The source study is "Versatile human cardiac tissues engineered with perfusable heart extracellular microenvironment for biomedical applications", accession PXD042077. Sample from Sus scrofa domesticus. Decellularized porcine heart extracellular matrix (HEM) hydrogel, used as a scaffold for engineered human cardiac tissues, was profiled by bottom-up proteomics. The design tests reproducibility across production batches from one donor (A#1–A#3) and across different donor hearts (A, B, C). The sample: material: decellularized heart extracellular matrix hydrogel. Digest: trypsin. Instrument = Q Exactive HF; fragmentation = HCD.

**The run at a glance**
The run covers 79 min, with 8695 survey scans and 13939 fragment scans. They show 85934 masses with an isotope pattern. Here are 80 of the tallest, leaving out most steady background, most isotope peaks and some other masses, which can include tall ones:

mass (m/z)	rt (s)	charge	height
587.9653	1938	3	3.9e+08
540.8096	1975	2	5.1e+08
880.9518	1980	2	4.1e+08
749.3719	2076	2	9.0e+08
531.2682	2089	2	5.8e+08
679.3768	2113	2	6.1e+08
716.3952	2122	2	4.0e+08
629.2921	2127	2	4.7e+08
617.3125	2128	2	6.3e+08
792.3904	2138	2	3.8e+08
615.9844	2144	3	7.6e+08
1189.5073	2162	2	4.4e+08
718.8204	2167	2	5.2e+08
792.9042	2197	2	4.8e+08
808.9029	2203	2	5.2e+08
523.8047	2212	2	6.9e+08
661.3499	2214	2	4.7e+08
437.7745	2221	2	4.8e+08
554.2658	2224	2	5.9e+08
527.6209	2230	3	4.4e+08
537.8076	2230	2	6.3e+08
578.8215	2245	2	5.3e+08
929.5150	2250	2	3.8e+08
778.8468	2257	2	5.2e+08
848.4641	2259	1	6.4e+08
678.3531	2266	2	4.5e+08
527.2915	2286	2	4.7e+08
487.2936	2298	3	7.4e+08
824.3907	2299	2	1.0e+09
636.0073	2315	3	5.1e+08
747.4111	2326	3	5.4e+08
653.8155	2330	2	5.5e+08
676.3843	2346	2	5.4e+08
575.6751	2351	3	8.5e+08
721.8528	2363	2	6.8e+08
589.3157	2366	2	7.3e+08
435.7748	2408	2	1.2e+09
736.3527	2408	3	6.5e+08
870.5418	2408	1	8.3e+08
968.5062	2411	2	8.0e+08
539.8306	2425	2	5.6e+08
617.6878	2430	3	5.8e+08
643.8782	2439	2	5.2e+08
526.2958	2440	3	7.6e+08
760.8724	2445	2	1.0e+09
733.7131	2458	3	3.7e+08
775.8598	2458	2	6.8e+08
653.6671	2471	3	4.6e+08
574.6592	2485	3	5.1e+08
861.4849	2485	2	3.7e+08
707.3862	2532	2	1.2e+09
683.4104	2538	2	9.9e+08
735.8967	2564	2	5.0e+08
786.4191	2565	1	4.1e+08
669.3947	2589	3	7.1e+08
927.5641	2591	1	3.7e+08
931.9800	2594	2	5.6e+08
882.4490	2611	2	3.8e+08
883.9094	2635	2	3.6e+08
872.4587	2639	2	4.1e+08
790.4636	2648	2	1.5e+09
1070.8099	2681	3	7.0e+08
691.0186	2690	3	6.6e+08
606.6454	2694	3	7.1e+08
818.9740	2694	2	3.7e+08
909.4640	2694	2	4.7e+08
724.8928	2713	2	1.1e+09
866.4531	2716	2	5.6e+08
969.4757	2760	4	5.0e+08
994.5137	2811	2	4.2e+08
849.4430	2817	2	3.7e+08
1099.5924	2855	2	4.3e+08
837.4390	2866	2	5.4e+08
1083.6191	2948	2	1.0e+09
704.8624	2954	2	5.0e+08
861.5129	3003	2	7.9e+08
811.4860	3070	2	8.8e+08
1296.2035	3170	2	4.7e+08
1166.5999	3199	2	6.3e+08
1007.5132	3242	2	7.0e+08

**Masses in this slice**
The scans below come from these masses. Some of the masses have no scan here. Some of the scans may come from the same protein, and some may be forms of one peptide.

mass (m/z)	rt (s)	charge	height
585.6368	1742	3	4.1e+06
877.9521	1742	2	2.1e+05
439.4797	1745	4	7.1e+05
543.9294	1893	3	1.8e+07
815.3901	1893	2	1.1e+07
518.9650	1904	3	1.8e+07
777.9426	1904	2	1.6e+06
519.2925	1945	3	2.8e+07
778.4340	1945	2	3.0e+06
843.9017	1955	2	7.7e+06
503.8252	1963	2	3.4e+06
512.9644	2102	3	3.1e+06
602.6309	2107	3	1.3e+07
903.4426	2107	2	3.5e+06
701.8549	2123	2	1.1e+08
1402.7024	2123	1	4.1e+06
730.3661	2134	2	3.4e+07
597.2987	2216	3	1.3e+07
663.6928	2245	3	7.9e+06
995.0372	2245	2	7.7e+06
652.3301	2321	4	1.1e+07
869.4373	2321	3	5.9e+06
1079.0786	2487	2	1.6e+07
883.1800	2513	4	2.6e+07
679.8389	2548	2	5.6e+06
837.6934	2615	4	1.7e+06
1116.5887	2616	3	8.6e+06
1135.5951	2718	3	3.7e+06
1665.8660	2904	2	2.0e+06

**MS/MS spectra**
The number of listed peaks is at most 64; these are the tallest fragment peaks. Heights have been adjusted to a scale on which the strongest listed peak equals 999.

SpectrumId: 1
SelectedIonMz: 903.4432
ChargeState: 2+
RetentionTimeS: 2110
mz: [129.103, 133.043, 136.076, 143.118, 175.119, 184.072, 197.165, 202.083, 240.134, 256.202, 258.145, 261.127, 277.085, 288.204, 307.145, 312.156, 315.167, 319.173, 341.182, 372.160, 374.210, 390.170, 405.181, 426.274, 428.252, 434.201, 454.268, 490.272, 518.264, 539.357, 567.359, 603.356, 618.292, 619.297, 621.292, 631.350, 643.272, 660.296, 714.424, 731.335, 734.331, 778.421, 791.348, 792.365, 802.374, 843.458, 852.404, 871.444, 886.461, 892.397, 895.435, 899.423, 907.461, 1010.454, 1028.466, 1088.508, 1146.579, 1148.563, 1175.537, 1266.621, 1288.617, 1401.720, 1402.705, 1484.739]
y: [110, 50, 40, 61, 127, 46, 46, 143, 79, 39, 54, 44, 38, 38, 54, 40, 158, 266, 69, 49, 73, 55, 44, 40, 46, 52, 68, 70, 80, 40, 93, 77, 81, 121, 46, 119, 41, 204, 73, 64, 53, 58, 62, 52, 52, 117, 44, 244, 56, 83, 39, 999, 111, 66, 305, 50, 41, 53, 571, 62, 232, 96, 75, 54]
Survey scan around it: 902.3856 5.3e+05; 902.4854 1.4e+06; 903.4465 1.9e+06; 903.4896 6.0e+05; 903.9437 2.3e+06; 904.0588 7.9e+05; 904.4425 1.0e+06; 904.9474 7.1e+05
Hits:
1) KEM[Oxidation]LLFEPAAPEDSGR, secure, 99%
Fragment assignments: 175.119 is y1 | 240.134 is b2-H2O | 258.145 is b2 | 261.127 is internal M[Oxidation]L | 277.085 is internal EM[Oxidation] | 319.173 is y3 | 341.182 is b3-CH4SO | 372.160 is internal EM[Oxidation]L-H2O | 374.210 is internal M[Oxidation]LL | 390.170 is internal EM[Oxidation]L | 405.181 is b3 | 434.201 is y4 | 454.268 is b4-CH4SO | 490.272 is a4 | 518.264 is b4 | 603.356 is a5 | 631.350 is b5 | 643.272 is y6-NH3 | 660.296 is y6 | 714.424 is b6-CH4SO | 731.335 is y7 | 778.421 is b6 | 802.374 is y8 | 843.458 is b7-CH4SO | 871.444 is p-CH4SO 2+ | 899.423 is y9 | 907.461 is b7 | 1010.454 is y10-H2O | 1028.466 is y10 | 1146.579 is b10 | 1175.537 is y11 | 1288.617 is y12 | 1484.739 is y14-CH4SO

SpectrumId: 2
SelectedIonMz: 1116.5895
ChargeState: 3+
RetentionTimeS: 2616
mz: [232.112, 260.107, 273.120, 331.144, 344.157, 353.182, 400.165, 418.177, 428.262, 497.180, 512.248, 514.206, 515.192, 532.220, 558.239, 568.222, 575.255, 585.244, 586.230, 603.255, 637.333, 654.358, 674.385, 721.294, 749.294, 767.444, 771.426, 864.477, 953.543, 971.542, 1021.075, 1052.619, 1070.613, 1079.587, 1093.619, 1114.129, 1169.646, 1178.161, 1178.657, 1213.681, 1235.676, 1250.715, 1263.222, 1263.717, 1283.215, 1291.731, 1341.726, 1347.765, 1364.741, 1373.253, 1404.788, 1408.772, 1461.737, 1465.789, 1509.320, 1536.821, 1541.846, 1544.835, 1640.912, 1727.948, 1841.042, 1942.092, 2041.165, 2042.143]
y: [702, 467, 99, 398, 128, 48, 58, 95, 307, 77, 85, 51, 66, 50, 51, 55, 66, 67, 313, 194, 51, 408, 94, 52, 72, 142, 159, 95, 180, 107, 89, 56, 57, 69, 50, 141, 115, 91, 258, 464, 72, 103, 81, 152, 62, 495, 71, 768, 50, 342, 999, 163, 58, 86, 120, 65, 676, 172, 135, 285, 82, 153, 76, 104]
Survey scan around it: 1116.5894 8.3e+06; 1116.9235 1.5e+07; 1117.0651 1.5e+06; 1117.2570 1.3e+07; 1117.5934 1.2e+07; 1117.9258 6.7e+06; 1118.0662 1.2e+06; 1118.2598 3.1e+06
Hits:
1) C[Carbamidomethyl]VASNAYGVAQSVVTLSVHGPPTVSVLPEGPVR, secure, 99%
Fragment assignments: 232.112 is a2 | 260.107 is b2 | 273.120 is internal ASN | 331.144 is b3 | 344.157 is internal ASNA | 353.182 is internal GPPT | 400.165 is b4-H2O | 418.177 is b4 | 428.262 is y4 | 514.206 is b5-H2O | 515.192 is b5-NH3 | 532.220 is b5 | 585.244 is b6-H2O | 586.230 is b6-NH3 | 603.255 is b6 | 637.333 is y6-NH3 | 654.358 is y6 | 674.385 is y13 2+ | 749.294 is b7-NH3 | 767.444 is y7 | 771.426 is y15 2+ | 864.477 is y17 2+ | 953.543 is y9 | 971.542 is y19 2+ | 1021.075 is y20 2+ | 1052.619 is y10 | 1070.613 is y21 2+ | 1114.129 is y22 2+ | 1169.646 is y23-NH3 2+ | 1178.161 is y23 2+ | 1213.681 is y24 2+ | 1250.715 is y12 | 1263.222 is y25 2+ | 1263.717 is y25 2+ isotope | 1283.215 is y26-NH3 2+ | 1291.731 is y26 2+ | 1347.765 is y13 | 1364.741 is y27-NH3 2+ | 1373.253 is y27 2+ | 1404.788 is y14 | 1408.772 is y28 2+ | 1465.789 is y29 2+ | 1509.320 is y30 2+ | 1541.846 is y15 | 1544.835 is y31 2+ | 1640.912 is y16 | 1727.948 is y17 | 1841.042 is y18 | 1942.092 is y19 | 2041.165 is y20

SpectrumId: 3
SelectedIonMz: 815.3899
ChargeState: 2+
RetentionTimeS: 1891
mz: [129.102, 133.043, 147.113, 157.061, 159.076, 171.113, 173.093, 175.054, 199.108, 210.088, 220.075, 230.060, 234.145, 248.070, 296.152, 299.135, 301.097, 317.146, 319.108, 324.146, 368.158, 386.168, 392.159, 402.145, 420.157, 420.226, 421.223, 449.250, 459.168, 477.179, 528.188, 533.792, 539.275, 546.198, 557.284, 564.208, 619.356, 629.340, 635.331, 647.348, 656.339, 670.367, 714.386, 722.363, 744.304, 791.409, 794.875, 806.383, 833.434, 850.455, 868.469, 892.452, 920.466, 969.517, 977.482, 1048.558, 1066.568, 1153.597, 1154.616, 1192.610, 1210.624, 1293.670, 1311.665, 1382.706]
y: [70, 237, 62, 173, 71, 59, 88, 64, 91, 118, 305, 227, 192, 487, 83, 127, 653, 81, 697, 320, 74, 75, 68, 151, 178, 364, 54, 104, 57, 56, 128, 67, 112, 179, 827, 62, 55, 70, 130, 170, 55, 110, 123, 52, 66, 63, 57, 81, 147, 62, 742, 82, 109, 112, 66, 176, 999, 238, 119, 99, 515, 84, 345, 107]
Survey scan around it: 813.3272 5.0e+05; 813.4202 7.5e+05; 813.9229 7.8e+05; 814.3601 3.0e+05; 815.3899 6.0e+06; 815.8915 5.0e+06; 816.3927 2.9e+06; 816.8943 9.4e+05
Hits:
1) C[Carbamidomethyl]SATGSPTPTIHWSK, secure, 99%
Fragment assignments: 129.102 is y1-H2O | 133.043 is a1 | 147.113 is y1 | 159.076 is internal SA | 171.113 is internal PT-CO | 173.093 is internal AT | 199.108 is internal PT | 220.075 is a2 | 230.060 is b2-H2O | 234.145 is y2 | 248.070 is b2 | 296.152 is internal HW-CO | 301.097 is b3-H2O | 317.146 is internal SATG | 319.108 is b3 | 324.146 is internal HW | 392.159 is a4 | 402.145 is b4-H2O | 420.157 is b4 | 420.226 is y3 | 449.250 is internal PTIH | 459.168 is b5-H2O | 477.179 is b5 | 533.792 is y9 2+ | 539.275 is y4-H2O | 546.198 is b6-H2O | 557.284 is y4 | 564.208 is b6 | 635.331 is internal PTIHW | 647.348 is internal PTPTIH | 656.339 is y12 2+ | 670.367 is y5 | 722.363 is internal PTIHWS | 744.304 is b8-H2O | 806.383 is p-H2O 2+ | 850.455 is y7-H2O | 868.469 is y7 | 969.517 is y8 | 1048.558 is y9-H2O | 1066.568 is y9 | 1153.597 is y10 | 1192.610 is y11-H2O | 1210.624 is y11 | 1293.670 is y12-H2O | 1311.665 is y12 | 1382.706 is y13

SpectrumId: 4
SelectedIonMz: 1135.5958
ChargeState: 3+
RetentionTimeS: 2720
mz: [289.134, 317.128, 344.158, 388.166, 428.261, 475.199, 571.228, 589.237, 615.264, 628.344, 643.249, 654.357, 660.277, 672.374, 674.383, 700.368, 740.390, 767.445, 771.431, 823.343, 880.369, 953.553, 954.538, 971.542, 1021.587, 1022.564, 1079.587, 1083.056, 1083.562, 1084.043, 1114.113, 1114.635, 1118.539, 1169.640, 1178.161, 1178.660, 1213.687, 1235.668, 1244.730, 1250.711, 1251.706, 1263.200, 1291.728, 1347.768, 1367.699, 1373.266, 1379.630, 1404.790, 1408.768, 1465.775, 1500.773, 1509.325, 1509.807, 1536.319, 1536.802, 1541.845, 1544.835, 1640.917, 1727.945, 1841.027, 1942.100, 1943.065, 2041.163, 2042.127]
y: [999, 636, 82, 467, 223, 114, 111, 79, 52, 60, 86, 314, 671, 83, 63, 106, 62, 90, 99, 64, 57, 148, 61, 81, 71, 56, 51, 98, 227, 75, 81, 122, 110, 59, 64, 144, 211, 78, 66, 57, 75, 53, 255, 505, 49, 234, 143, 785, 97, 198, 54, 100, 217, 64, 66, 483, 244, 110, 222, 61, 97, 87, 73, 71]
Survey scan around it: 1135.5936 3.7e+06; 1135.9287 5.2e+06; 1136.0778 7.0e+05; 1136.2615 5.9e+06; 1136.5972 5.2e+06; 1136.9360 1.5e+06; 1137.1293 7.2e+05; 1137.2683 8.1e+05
Against scan 2, this peptide measures about 57.02 Da heavier. Shared peaks include that scan's y24 2+, y25 2+, y26 2+, y27 2+, y28 2+, y29 2+, y30 2+ and y31 2+. Shifted by that mass: scan 2's b2 to 317.128, b3 to 388.166, b4 to 475.199, b5 to 589.237, b6 to 660.277.
Hits:
1) [Carbamidomethyl]-C[Carbamidomethyl]VASNAYGVAQSVVTLSVHGPPTVSVLPEGPVR, favoured, 70%
2) something unlisted, outside chance, 30%
Fragment assignments: 289.134 is a2 | 317.128 is b2 | 344.158 is internal ASNA | 388.166 is b3 | 428.261 is y4 | 475.199 is b4 | 571.228 is b5-H2O | 589.237 is b5 | 643.249 is b6-NH3 | 654.357 is y6 | 660.277 is b6 | 674.383 is y13 2+ | 767.445 is y7 | 771.431 is y15 2+ | 823.343 is b7 | 880.369 is b8 | 953.553 is y9 | 971.542 is y19 2+ | 1114.113 is y22 2+ | 1169.640 is y23-NH3 2+ | 1178.161 is y23 2+ | 1178.660 is y23 2+ isotope | 1213.687 is y24 2+ | 1250.711 is y12 | 1251.706 is y12 isotope | 1263.200 is y25 2+ | 1291.728 is y26 2+ | 1347.768 is y13 | 1367.699 is b27-NH3 2+ | 1373.266 is y27 2+ | 1404.790 is y14 | 1408.768 is y28 2+ | 1465.775 is y29 2+ | 1500.773 is y30-NH3 2+ | 1509.325 is y30 2+ | 1536.319 is y31-NH3 2+ | 1541.845 is y15 | 1544.835 is y31 2+ | 1640.917 is y16 | 1727.945 is y17 | 1841.027 is y18 | 1942.100 is y19 | 2041.163 is y20

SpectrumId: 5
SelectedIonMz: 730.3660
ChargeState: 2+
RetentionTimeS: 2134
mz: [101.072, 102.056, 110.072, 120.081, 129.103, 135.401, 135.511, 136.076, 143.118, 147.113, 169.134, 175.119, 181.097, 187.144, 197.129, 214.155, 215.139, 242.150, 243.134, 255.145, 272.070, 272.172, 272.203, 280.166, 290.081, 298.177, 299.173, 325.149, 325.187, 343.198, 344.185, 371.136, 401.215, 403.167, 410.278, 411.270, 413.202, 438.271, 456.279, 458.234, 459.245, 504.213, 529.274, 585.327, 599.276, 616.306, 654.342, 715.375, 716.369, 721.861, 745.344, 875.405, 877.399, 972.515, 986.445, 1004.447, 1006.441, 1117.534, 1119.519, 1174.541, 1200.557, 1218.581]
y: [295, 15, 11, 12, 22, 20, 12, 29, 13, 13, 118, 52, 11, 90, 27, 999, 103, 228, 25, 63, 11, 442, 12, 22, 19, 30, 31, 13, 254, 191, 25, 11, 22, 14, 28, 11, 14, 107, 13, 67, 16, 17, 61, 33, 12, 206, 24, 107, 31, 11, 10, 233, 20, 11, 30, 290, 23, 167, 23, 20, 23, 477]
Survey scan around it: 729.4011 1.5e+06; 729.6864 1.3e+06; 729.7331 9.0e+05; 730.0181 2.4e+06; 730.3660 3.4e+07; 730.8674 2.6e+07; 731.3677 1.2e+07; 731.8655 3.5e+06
Hits:
1) [Carbamidomethyl]-AITLEC[Carbamidomethyl]VSAGEPR, favoured, 65%
2) something unlisted, outside chance, 35%
Fragment assignments: 101.072 is a1 | 102.056 is E immonium | 175.119 is y1 | 187.144 is internal IT-CO | 197.129 is internal IT-H2O | 214.155 is a2 | 215.139 is internal IT | 242.150 is b2 | 243.134 is internal LE | 255.145 is y2-NH3 | 272.070 is internal EC[Carbamidomethyl]-H2O | 272.172 is y2 | 290.081 is internal EC[Carbamidomethyl] | 325.187 is b3-H2O | 343.198 is b3 | 401.215 is y3 | 403.167 is internal LEC[Carbamidomethyl] | 438.271 is b4-H2O | 456.279 is b4 | 458.234 is y4 | 504.213 is internal TLEC[Carbamidomethyl] | 529.274 is y5 | 585.327 is b5 | 599.276 is y6-NH3 | 616.306 is y6 | 715.375 is y7 | 875.405 is y8 | 986.445 is y9-H2O | 1004.447 is y9 | 1117.534 is y10 | 1218.581 is y11

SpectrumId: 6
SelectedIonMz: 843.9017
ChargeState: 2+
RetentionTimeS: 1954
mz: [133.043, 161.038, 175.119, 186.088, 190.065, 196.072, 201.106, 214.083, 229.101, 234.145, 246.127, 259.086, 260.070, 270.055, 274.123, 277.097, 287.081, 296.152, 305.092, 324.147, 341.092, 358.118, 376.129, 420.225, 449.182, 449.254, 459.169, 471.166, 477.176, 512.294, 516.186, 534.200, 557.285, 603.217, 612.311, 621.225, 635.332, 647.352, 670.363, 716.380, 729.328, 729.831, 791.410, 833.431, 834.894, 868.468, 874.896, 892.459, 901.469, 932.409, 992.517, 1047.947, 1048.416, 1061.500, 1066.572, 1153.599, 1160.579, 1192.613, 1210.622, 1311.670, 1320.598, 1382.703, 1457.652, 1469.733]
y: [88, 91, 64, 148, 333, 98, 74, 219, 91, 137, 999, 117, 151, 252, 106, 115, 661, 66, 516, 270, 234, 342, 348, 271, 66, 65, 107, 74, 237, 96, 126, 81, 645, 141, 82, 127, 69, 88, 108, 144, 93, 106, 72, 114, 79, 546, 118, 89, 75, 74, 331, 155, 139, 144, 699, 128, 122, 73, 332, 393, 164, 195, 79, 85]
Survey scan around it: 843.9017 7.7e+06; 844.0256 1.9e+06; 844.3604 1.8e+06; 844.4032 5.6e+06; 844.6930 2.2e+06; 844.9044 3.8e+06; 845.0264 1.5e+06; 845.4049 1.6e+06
Relative to scan 3, this peptide measures about 57.02 Da heavier. Recurring here: that scan's y4, y5, y7, y9, y10, y11, y12 and y13. Shifted by that mass: that scan's b2 to 305.092, b3 to 376.129, b4 to 477.176, b5 to 534.200, b6 to 621.225.
Hits:
1) [Carbamidomethyl]-C[Carbamidomethyl]SATGSPTPTIHWSK, favoured, 75%
2) something unlisted, outside chance, 25%
Fragment assignments: 133.043 is C(cam) immonium | 190.065 is a1 | 234.145 is y2 | 277.097 is a2 | 287.081 is b2-H2O | 296.152 is internal HW-CO | 305.092 is b2 | 324.147 is internal HW | 358.118 is b3-H2O | 376.129 is b3 | 420.225 is y3 | 449.182 is a4 | 449.254 is internal PTIH | 459.169 is b4-H2O | 477.176 is b4 | 516.186 is b5-H2O | 534.200 is b5 | 557.285 is y4 | 603.217 is b6-H2O | 621.225 is b6 | 635.332 is internal PTIHW | 647.352 is internal PTPTIH | 670.363 is y5 | 834.894 is p-H2O 2+ | 868.468 is y7 | 1066.572 is y9 | 1153.599 is y10 | 1192.613 is y11-H2O | 1210.622 is y11 | 1311.670 is y12 | 1382.703 is y13 | 1469.733 is y14

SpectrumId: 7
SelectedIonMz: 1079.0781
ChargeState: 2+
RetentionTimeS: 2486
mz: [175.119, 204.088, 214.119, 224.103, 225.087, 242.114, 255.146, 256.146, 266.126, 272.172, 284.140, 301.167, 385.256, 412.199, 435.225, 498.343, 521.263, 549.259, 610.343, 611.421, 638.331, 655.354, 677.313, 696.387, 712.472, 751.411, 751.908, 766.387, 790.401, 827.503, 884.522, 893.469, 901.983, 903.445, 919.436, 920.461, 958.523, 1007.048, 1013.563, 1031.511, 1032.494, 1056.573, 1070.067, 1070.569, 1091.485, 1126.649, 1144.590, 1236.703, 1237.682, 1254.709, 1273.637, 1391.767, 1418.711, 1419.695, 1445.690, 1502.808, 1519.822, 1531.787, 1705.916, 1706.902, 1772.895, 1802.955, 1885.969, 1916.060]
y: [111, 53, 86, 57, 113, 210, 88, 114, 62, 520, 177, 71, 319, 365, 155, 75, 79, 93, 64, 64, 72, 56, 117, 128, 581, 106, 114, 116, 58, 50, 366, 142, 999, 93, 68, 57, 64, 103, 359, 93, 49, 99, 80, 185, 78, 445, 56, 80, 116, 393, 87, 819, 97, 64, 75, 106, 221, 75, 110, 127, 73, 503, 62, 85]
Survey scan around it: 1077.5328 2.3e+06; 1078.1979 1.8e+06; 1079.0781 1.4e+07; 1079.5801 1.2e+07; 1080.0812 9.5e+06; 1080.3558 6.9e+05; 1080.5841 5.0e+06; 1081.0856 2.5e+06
Hits:
1) [Carbamidomethyl]-SPLPWQHQLEGDTLIIPR, favoured, 65%
2) something unlisted, outside chance, 35%
Fragment assignments: 175.119 is y1 | 214.119 is a2 | 224.103 is b2-H2O | 242.114 is b2 | 255.146 is y2-NH3 | 256.146 is internal PW-CO | 266.126 is internal QH | 272.172 is y2 | 284.140 is internal PW | 385.256 is y3 | 412.199 is internal PWQ | 498.343 is y4 | 549.259 is internal PWQH | 611.421 is y5 | 638.331 is b5 | 677.313 is internal PWQHQ | 696.387 is y12 2+ | 712.472 is y6 | 751.411 is y13-H2O 2+ | 751.908 is y13-NH3 2+ | 766.387 is b6 | 790.401 is internal PWQHQL | 827.503 is y7 | 884.522 is y8 | 893.469 is y15-NH3 2+ | 901.983 is y15 2+ | 903.445 is b7 | 958.523 is y16 2+ | 1007.048 is y17 2+ | 1013.563 is y9 | 1031.511 is b8 | 1070.067 is p-H2O 2+ | 1070.569 is p-NH3 2+ | 1126.649 is y10 | 1144.590 is b9 | 1236.703 is y11-H2O | 1237.682 is y11-NH3 | 1254.709 is y11 | 1273.637 is b10 | 1391.767 is y12 | 1445.690 is b12 | 1502.808 is y13-NH3 | 1519.822 is y13 | 1705.916 is y14 | 1772.895 is b15 | 1802.955 is y15 | 1885.969 is b16

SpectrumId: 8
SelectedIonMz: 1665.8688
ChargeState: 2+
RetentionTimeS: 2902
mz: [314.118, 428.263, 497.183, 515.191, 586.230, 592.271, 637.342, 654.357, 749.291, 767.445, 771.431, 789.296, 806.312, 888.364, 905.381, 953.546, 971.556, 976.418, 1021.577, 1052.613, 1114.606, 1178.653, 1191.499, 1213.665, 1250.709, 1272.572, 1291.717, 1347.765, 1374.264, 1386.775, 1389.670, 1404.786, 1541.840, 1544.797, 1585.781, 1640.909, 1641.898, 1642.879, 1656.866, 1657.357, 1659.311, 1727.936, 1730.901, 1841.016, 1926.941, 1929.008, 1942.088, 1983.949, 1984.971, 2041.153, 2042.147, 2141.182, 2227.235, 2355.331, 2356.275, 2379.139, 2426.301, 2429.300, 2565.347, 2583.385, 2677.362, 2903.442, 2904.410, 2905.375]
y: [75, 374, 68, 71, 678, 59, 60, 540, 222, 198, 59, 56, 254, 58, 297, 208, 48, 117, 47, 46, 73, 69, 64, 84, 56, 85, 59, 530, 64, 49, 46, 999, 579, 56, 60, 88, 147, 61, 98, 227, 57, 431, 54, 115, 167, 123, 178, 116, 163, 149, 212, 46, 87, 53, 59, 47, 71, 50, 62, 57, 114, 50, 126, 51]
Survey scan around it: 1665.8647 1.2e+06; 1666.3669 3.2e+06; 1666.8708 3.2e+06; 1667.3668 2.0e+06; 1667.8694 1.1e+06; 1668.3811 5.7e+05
Relative to scan 2, the neutral mass is about 17.02 Da lighter. The peaks in common include scan 2's y16, y17, y18, y19, y19 2+, y20, y24 2+ and y26 2+. Shifted by that mass: scan 2's b3 to 314.118, b5 to 515.191, b6 to 586.230.
Hits:
1) C[Pyro-carbamidomethyl]VASNAYGVAQSVVTLSVHGPPTVSVLPEGPVR, favoured, 70%
2) something unlisted, outside chance, 30%
Fragment assignments: 314.118 is b3 | 428.263 is y4 | 497.183 is b5-H2O | 515.191 is b5 | 586.230 is b6 | 637.342 is y6-NH3 | 654.357 is y6 | 749.291 is b7 | 767.445 is y7 | 789.296 is b8-NH3 | 806.312 is b8 | 888.364 is b9-NH3 | 905.381 is b9 | 953.546 is y9 | 971.556 is y19 2+ | 976.418 is b10 | 1052.613 is y10 | 1191.499 is b12 | 1213.665 is y24 2+ | 1250.709 is y12 | 1272.572 is b13-H2O | 1291.717 is y26 2+ | 1347.765 is y13 | 1386.775 is y14-H2O | 1389.670 is b14 | 1404.786 is y14 | 1541.840 is y15 | 1544.797 is y31 2+ | 1585.781 is b16-H2O | 1640.909 is y16 | 1656.866 is p-H2O 2+ | 1657.357 is p-NH3 2+ | 1727.936 is y17 | 1841.016 is y18 | 1926.941 is b19 | 1942.088 is y19 | 1983.949 is b20 | 2041.153 is y20 | 2042.147 is y20 isotope | 2227.235 is y22 | 2355.331 is y23 | 2426.301 is y24 | 2677.362 is b27 | 2903.442 is b29

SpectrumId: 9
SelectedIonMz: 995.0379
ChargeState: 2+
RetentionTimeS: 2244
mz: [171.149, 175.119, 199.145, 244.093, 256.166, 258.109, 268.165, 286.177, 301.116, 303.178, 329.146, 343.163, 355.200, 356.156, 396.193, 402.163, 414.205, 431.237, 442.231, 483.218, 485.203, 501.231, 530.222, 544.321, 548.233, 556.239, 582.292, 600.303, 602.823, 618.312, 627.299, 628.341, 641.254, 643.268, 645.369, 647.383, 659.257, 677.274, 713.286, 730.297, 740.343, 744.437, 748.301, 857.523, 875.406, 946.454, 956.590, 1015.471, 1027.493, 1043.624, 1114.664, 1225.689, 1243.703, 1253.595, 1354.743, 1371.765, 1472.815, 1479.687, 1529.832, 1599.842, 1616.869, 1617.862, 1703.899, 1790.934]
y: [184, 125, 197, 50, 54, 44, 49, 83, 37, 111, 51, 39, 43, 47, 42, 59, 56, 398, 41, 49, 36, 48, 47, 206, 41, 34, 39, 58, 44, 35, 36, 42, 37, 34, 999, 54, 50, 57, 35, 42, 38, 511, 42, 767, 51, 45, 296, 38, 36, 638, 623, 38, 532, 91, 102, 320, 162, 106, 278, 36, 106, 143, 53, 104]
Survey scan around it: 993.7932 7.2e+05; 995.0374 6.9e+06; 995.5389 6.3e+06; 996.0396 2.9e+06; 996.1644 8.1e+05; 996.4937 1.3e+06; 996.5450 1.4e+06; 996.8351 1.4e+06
Hits:
1) VVSSSGTQEASVLVTIQQR, secure, 99%
Fragment assignments: 171.149 is a2 | 175.119 is y1 | 199.145 is b2 | 258.109 is internal QE | 268.165 is b3-H2O | 286.177 is b3 | 303.178 is y2 | 329.146 is internal QEA | 355.200 is b4-H2O | 431.237 is y3 | 442.231 is b5-H2O | 544.321 is y4 | 600.303 is b7-H2O | 618.312 is b7 | 628.341 is y5-NH3 | 645.369 is y5 | 744.437 is y6 | 857.523 is y7 | 875.406 is b9 | 946.454 is b10 | 956.590 is y8 | 1015.471 is b11-H2O | 1043.624 is y9 | 1114.664 is y10 | 1225.689 is y11-H2O | 1243.703 is y11 | 1354.743 is y12-NH3 | 1371.765 is y12 | 1472.815 is y13 | 1529.832 is y14 | 1599.842 is y15-NH3 | 1616.869 is y15 | 1617.862 is y15 isotope | 1703.899 is y16 | 1790.934 is y17

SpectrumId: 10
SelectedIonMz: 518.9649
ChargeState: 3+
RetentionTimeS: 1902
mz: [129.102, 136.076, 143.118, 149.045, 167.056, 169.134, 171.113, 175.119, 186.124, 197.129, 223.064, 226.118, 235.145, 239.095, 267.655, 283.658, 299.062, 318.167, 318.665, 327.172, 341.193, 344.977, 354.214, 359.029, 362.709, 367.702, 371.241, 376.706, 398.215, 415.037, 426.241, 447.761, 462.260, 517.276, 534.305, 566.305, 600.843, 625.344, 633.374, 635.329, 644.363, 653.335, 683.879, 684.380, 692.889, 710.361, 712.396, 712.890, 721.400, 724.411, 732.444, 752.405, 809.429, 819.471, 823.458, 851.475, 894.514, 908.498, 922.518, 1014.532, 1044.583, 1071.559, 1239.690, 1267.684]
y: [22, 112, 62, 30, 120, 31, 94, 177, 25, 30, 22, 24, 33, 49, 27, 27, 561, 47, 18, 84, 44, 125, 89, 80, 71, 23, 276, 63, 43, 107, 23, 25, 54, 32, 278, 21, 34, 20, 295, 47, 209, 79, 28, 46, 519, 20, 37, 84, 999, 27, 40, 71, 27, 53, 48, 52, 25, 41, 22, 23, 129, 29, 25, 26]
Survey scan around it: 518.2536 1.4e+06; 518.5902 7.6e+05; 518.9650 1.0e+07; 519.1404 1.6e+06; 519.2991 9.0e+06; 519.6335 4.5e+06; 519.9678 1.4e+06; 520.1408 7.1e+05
Hits:
1) LGPSRPQSVVYPVR, secure, 99%
Fragment assignments: 136.076 is Y immonium | 143.118 is a2 | 169.134 is internal PV-CO | 171.113 is b2 | 175.119 is y1 | 186.124 is y3 2+ | 197.129 is internal PV | 226.118 is internal PQ | 267.655 is y4 2+ | 341.193 is internal PSR | 354.214 is y3-NH3 | 371.241 is y3 | 398.215 is internal GPSR | 462.260 is y12 3+ | 517.276 is y4-NH3 | 534.305 is y4 | 566.305 is internal PSRPQ | 600.843 is y10 2+ | 633.374 is y5 | 644.363 is y11 2+ | 653.335 is internal PSRPQS | 683.879 is y12-H2O 2+ | 684.380 is y12-NH3 2+ | 692.889 is y12 2+ | 712.396 is y13-H2O 2+ | 712.890 is y13-NH3 2+ | 721.400 is y13 2+ | 732.444 is y6 | 819.471 is y7 | 894.514 is a9 | 922.518 is b9 | 1044.583 is y9

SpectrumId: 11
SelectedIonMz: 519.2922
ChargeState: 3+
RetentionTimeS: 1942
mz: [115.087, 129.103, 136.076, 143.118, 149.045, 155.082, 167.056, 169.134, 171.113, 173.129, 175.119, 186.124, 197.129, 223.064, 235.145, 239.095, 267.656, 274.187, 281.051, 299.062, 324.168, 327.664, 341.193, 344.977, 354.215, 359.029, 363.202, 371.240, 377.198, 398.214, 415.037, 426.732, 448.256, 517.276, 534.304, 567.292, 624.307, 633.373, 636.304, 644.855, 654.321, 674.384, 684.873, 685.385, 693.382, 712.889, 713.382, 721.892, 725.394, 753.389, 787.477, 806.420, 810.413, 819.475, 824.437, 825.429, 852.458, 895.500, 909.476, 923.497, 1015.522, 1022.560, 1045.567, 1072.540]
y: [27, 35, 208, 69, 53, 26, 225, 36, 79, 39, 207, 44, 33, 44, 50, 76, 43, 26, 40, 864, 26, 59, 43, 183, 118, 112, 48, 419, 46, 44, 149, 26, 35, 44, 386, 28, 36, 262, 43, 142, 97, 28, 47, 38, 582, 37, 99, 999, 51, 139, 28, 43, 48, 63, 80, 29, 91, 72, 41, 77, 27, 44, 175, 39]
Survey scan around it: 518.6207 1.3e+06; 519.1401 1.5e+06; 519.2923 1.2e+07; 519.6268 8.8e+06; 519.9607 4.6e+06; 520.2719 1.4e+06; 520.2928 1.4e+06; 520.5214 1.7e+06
Against scan 10, the neutral mass is about 0.98 Da heavier. Recurring here: scan 10's b2, y1, y3, y3 2+, y4, y4 2+, y5 and y7. Moved by the same mass, divided by the ion's charge: that scan's b9 to 923.497, y9 to 1045.567, y11 2+ to 644.855, y12 2+ to 693.382, y13 2+ to 721.892.
Hits:
1) LGPSRPQ[Deamidated]SVVYPVR, secure, 98%
Fragment assignments: 136.076 is Y immonium | 143.118 is a2 | 155.082 is internal GP | 169.134 is internal PV-CO | 171.113 is b2 | 175.119 is y1 | 186.124 is y3 2+ | 197.129 is internal PV | 267.656 is y4 2+ | 274.187 is y2 | 341.193 is internal PSR | 354.215 is y3-NH3 | 371.240 is y3 | 398.214 is internal GPSR | 517.276 is y4-NH3 | 534.304 is y4 | 567.292 is internal PSRPQ[Deamidated] | 633.373 is y5 | 644.855 is y11 2+ | 654.321 is internal PSRPQ[Deamidated]S | 684.873 is y12-NH3 2+ | 693.382 is y12 2+ | 712.889 is y13-H2O 2+ | 713.382 is y13-NH3 2+ | 721.892 is y13 2+ | 806.420 is b8-H2O | 819.475 is y7 | 895.500 is a9 | 923.497 is b9 | 1022.560 is b10 | 1045.567 is y9

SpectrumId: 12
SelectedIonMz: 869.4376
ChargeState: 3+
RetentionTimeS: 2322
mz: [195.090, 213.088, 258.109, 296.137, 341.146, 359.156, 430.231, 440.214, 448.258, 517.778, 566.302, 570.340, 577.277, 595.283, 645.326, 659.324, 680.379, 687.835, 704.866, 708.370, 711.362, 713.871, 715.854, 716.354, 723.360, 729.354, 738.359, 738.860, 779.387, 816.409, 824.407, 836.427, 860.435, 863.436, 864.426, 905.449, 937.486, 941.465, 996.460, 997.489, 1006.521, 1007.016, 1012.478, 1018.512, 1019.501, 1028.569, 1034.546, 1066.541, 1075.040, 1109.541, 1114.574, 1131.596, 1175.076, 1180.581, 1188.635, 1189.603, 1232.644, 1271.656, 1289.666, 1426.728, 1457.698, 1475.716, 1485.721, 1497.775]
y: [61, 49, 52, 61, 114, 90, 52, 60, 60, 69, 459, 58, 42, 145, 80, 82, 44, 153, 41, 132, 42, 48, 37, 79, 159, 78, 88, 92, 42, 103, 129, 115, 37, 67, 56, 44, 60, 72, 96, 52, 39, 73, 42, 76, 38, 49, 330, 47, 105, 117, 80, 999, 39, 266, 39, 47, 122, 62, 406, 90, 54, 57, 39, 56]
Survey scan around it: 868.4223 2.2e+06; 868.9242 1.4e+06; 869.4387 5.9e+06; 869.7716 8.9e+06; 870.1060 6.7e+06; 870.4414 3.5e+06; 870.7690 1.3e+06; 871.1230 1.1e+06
Hits:
1) AGETVHLQC[Carbamidomethyl]LAHGTPPLTFQWSR, secure, 99%
Fragment assignments: 195.090 is internal HG | 258.109 is b3 | 296.137 is internal HGT | 341.146 is b4-H2O | 359.156 is b4 | 440.214 is b5-H2O | 517.778 is y8 2+ | 566.302 is y9 2+ | 577.277 is b6-H2O | 595.283 is b6 | 659.324 is b12 2+ | 680.379 is a7 | 687.835 is b13 2+ | 704.866 is y12-H2O 2+ | 708.370 is b7 | 713.871 is y12 2+ | 723.360 is y5 | 729.354 is b14-H2O 2+ | 738.359 is b14 2+ | 738.860 is b14 2+ isotope | 824.407 is y6 | 836.427 is b8 | 863.436 is p-H2O 3+ | 937.486 is y7 | 941.465 is y16-NH3 2+ | 996.460 is b9 | 1006.521 is y17 2+ | 1007.016 is b19-H2O 2+ | 1034.546 is y8 | 1066.541 is y18-NH3 2+ | 1075.040 is y18 2+ | 1109.541 is b10 | 1114.574 is y9-NH3 | 1131.596 is y9 | 1180.581 is b11 | 1232.644 is y10 | 1271.656 is y11-H2O | 1289.666 is y11 | 1426.728 is y12 | 1457.698 is b14-H2O | 1475.716 is b14 | 1497.775 is y13

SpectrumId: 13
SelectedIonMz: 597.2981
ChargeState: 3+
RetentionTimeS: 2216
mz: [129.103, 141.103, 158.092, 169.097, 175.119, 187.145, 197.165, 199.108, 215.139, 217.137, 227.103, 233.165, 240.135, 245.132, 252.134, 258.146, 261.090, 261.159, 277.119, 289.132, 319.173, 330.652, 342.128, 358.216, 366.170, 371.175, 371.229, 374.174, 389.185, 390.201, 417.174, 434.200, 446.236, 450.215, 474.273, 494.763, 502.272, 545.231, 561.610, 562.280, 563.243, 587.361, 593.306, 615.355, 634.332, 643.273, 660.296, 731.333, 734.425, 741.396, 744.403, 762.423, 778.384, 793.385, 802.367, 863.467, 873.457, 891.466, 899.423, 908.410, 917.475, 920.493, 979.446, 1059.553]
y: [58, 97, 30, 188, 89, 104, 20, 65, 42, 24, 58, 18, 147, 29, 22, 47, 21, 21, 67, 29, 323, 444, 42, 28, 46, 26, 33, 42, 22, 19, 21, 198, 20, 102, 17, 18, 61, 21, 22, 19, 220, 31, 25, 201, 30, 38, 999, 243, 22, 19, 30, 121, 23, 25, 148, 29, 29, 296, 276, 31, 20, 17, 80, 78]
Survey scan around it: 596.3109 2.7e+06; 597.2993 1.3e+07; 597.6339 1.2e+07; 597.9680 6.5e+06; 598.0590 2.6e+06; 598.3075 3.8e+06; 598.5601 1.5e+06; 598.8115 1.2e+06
Against scan 1, the neutral mass is about 16.00 Da lighter. Shared peaks include that scan's b2, y1, y3, y4, y6, y7, y8 and y9. Moved by the same mass: that scan's b3 to 389.185, b4 to 502.272, b5 to 615.355, b6 to 762.423, b7 to 891.466.
Hits:
1) KEMLLFEPAAPEDSGR, secure, 99%
Fragment assignments: 141.103 is internal PA-CO | 158.092 is y1-NH3 | 169.097 is internal PA | 175.119 is y1 | 199.108 is internal EP-CO | 217.137 is internal ML-CO | 227.103 is internal EP | 233.165 is internal LF-CO | 240.135 is b2-H2O | 245.132 is internal ML | 258.146 is b2 | 261.090 is internal EM | 261.159 is internal LF | 277.119 is internal FE | 319.173 is y3 | 330.652 is y6 2+ | 342.128 is internal PED | 358.216 is internal MLL | 366.170 is y7 2+ | 371.175 is b3-H2O | 374.174 is internal EML | 389.185 is b3 | 390.201 is internal LFE | 417.174 is y4-NH3 | 434.200 is y4 | 446.236 is b7 2+ | 450.215 is y9 2+ | 474.273 is a4 | 494.763 is b8 2+ | 502.272 is b4 | 545.231 is y5-H2O | 563.243 is y5 | 587.361 is a5 | 615.355 is b5 | 643.273 is y6-NH3 | 660.296 is y6 | 731.333 is y7 | 734.425 is a6 | 762.423 is b6 | 802.367 is y8 | 863.467 is a7 | 873.457 is b7-H2O | 891.466 is b7 | 899.423 is y9 | 1059.553 is b9

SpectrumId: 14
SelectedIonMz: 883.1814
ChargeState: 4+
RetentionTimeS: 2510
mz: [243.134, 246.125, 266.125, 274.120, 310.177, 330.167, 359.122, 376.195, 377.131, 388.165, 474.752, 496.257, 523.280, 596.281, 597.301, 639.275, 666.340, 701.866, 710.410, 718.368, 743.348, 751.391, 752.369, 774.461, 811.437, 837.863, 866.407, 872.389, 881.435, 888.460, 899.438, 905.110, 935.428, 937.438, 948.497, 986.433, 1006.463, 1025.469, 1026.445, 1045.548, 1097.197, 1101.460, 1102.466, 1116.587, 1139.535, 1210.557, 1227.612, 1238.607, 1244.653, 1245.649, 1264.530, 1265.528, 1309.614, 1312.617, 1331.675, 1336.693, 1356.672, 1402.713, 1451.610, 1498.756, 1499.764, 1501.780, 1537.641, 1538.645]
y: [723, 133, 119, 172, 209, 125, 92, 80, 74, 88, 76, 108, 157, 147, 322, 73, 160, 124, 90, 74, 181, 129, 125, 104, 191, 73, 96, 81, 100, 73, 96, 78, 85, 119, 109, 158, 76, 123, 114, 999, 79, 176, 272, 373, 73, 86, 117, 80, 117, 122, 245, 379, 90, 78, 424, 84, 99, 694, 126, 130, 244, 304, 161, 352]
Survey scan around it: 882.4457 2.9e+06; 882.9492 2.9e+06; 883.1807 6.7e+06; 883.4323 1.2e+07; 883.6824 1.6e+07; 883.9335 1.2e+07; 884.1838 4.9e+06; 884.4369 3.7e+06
Hits:
1) IESSSDSLAN[Deamidated]GHTLDLNC[Carbamidomethyl]LVASQAPHTITWYK, uncertain, 60%
2) IESSSDSLANGHTLDLN[Deamidated]C[Carbamidomethyl]LVASQAPHTITWYK, outside chance, 15%
3) something unlisted, outside chance, 25%
The site of the modification is ambiguous.
Fragment assignments (top candidate): 243.134 is b2 | 310.177 is y2 | 330.167 is b3 | 377.131 is internal SSSD | 388.165 is internal LNC[Carbamidomethyl] | 474.752 is y7 2+ | 496.257 is y3 | 523.280 is y8 2+ | 597.301 is y4 | 666.340 is y11 2+ | 701.866 is y12 2+ | 751.391 is y13 2+ | 811.437 is y6 | 948.497 is y7 | 1045.548 is y8 | 1116.587 is y9 | 1139.535 is y31 3+ | 1227.612 is y10-NH3 | 1244.653 is y10 | 1245.649 is y10 isotope | 1331.675 is y11 | 1402.713 is y12 | 1501.780 is y13

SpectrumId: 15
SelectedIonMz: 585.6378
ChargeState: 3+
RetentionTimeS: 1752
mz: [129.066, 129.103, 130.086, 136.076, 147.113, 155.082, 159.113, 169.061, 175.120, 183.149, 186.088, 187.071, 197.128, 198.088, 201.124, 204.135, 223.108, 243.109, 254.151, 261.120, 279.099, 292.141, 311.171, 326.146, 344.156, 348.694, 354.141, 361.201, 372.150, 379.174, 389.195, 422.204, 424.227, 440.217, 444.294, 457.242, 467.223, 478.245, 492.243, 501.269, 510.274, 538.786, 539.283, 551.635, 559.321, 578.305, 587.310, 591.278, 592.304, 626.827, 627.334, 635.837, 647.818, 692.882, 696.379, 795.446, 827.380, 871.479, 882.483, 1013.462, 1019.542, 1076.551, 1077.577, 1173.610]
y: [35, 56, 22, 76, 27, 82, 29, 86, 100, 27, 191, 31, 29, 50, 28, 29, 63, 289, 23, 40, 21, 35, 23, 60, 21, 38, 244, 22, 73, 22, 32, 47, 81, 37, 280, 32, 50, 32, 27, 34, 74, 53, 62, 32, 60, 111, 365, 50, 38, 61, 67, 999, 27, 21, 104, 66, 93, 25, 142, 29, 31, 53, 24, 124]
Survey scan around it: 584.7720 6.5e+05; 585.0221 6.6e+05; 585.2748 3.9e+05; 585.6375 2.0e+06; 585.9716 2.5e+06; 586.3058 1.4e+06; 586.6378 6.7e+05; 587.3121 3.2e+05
Hits:
1) EGGQLPPGHSVHDGVLR, secure, 99%
Fragment assignments: 155.082 is internal PG | 169.061 is b2-H2O | 175.120 is y1 | 186.088 is internal GQ | 187.071 is b2 | 243.109 is internal GGQ | 292.141 is internal PGH | 344.156 is a4 | 348.694 is y6 2+ | 354.141 is b4-H2O | 372.150 is b4 | 379.174 is internal PGHS | 389.195 is internal PPGH | 444.294 is y4 | 467.223 is b5-H2O | 478.245 is internal PGHSV | 501.269 is y9-H2O 2+ | 510.274 is y9 2+ | 538.786 is y10 2+ | 539.283 is y10 2+ isotope | 559.321 is y5 | 578.305 is y11-H2O 2+ | 587.310 is y11 2+ | 626.827 is y12-H2O 2+ | 627.334 is y12-H2O 2+ isotope | 635.837 is y12 2+ | 696.379 is y6 | 795.446 is y7 | 882.483 is y8 | 1019.542 is y9 | 1076.551 is y10 | 1173.610 is y11

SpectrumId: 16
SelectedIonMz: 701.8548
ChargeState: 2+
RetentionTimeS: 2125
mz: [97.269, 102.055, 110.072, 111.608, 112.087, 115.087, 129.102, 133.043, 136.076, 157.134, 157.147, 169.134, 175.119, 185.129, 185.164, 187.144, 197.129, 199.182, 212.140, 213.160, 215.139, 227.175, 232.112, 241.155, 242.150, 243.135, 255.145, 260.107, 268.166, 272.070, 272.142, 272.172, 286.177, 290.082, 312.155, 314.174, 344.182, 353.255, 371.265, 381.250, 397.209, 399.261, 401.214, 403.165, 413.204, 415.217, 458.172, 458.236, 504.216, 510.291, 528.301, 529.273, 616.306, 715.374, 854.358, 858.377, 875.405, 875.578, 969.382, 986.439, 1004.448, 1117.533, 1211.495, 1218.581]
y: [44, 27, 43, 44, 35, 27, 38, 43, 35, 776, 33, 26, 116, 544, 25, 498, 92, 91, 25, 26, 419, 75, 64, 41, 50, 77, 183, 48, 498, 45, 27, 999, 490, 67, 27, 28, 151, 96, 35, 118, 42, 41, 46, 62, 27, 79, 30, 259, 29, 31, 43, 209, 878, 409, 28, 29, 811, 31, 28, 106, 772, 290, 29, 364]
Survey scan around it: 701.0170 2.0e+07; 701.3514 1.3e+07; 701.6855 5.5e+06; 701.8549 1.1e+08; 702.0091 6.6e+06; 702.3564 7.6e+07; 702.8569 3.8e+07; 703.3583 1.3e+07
Hits:
1) AITLEC[Carbamidomethyl]VSAGEPR, secure, 99%
Fragment assignments: 102.055 is E immonium | 112.087 is R-NH3 immonium | 133.043 is C(cam) immonium | 157.134 is a2 | 175.119 is y1 | 185.129 is b2 | 187.144 is internal IT-CO | 197.129 is internal IT-H2O | 215.139 is internal IT | 232.112 is internal C[Carbamidomethyl]V-CO | 243.135 is internal LE | 255.145 is y2-NH3 | 260.107 is internal C[Carbamidomethyl]V | 268.166 is b3-H2O | 272.070 is internal EC[Carbamidomethyl]-H2O | 272.172 is y2 | 286.177 is b3 | 290.082 is internal EC[Carbamidomethyl] | 344.182 is internal TLE | 371.265 is a4 | 381.250 is b4-H2O | 399.261 is b4 | 401.214 is y3 | 403.165 is internal LEC[Carbamidomethyl] | 458.236 is y4 | 504.216 is internal TLEC[Carbamidomethyl] | 510.291 is b5-H2O | 528.301 is b5 | 529.273 is y5 | 616.306 is y6 | 715.374 is y7 | 858.377 is y8-NH3 | 875.405 is y8 | 986.439 is y9-H2O | 1004.448 is y9 | 1117.533 is y10 | 1218.581 is y11

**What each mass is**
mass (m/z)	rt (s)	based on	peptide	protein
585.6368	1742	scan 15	EGGQLPPGHSVHDGVLR	Basement membrane-specific heparan sulfate proteoglycan core protein (A0A481BCW8)
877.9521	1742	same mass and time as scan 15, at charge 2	EGGQLPPGHSVHDGVLR	Basement membrane-specific heparan sulfate proteoglycan core protein (A0A481BCW8)
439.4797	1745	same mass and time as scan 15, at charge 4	EGGQLPPGHSVHDGVLR	Basement membrane-specific heparan sulfate proteoglycan core protein (A0A481BCW8)
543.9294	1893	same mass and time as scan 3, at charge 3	C[Carbamidomethyl]SATGSPTPTIHWSK	Basement membrane-specific heparan sulfate proteoglycan core protein (A0A481BCW8)
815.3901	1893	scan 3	C[Carbamidomethyl]SATGSPTPTIHWSK	Basement membrane-specific heparan sulfate proteoglycan core protein (A0A481BCW8)
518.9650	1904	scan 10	LGPSRPQSVVYPVR	Basement membrane-specific heparan sulfate proteoglycan core protein (A0A481BCW8)
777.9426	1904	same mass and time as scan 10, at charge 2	LGPSRPQSVVYPVR	Basement membrane-specific heparan sulfate proteoglycan core protein (A0A481BCW8)
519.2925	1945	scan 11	LGPSRPQ[Deamidated]SVVYPVR	Basement membrane-specific heparan sulfate proteoglycan core protein (A0A481BCW8)
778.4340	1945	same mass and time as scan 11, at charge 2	LGPSRPQ[Deamidated]SVVYPVR	Basement membrane-specific heparan sulfate proteoglycan core protein (A0A481BCW8)
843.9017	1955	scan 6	[Carbamidomethyl]-C[Carbamidomethyl]SATGSPTPTIHWSK (uncertain)	Basement membrane-specific heparan sulfate proteoglycan core protein (A0A481BCW8), if the peptide is right
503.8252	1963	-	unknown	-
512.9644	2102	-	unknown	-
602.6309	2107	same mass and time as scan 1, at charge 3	KEM[Oxidation]LLFEPAAPEDSGR	Basement membrane-specific heparan sulfate proteoglycan core protein (A0A481BCW8)
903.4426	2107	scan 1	KEM[Oxidation]LLFEPAAPEDSGR	Basement membrane-specific heparan sulfate proteoglycan core protein (A0A481BCW8)
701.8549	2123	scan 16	AITLEC[Carbamidomethyl]VSAGEPR	Basement membrane-specific heparan sulfate proteoglycan core protein (A0A481BCW8)
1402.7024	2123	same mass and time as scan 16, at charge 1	AITLEC[Carbamidomethyl]VSAGEPR	Basement membrane-specific heparan sulfate proteoglycan core protein (A0A481BCW8)
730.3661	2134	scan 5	[Carbamidomethyl]-AITLEC[Carbamidomethyl]VSAGEPR (uncertain)	Basement membrane-specific heparan sulfate proteoglycan core protein (A0A481BCW8), if the peptide is right
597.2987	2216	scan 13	KEMLLFEPAAPEDSGR	Basement membrane-specific heparan sulfate proteoglycan core protein (A0A481BCW8)
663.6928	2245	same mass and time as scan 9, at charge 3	VVSSSGTQEASVLVTIQQR	Basement membrane-specific heparan sulfate proteoglycan core protein (A0A481BCW8)
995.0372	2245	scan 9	VVSSSGTQEASVLVTIQQR	Basement membrane-specific heparan sulfate proteoglycan core protein (A0A481BCW8)
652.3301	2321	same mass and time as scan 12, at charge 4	AGETVHLQC[Carbamidomethyl]LAHGTPPLTFQWSR	Basement membrane-specific heparan sulfate proteoglycan core protein (A0A481BCW8)
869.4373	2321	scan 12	AGETVHLQC[Carbamidomethyl]LAHGTPPLTFQWSR	Basement membrane-specific heparan sulfate proteoglycan core protein (A0A481BCW8)
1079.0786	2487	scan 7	[Carbamidomethyl]-SPLPWQHQLEGDTLIIPR (uncertain)	Basement membrane-specific heparan sulfate proteoglycan core protein (A0A481BCW8), if the peptide is right
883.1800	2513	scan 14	IESSSDSLAN[Deamidated]GHTLDLNC[Carbamidomethyl]LVASQAPHTITWYK (uncertain)	Basement membrane-specific heparan sulfate proteoglycan core protein (A0A481BCW8), if the peptide is right
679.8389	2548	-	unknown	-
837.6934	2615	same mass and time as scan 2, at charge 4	C[Carbamidomethyl]VASNAYGVAQSVVTLSVHGPPTVSVLPEGPVR	Basement membrane-specific heparan sulfate proteoglycan core protein (A0A481BCW8)
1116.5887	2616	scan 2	C[Carbamidomethyl]VASNAYGVAQSVVTLSVHGPPTVSVLPEGPVR	Basement membrane-specific heparan sulfate proteoglycan core protein (A0A481BCW8)
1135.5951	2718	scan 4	[Carbamidomethyl]-C[Carbamidomethyl]VASNAYGVAQSVVTLSVHGPPTVSVLPEGPVR (uncertain)	Basement membrane-specific heparan sulfate proteoglycan core protein (A0A481BCW8), if the peptide is right
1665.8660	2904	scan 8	C[Pyro-carbamidomethyl]VASNAYGVAQSVVTLSVHGPPTVSVLPEGPVR (uncertain)	Basement membrane-specific heparan sulfate proteoglycan core protein (A0A481BCW8), if the peptide is right

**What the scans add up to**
- Scans 1, 2, 3, 9, 10, 11, 12, 13, 15 and 16: 8 peptides of Basement membrane-specific heparan sulfate proteoglycan core protein (A0A481BCW8). These scans cover residues 2518-2550, 3104-3136, 3142-3154, 3245-3259, 3324-3346, 3359-3374 and 3448-3464 of its 4403 residues. Scans 4, 5, 6, 7, 8 and 14 may belong here too.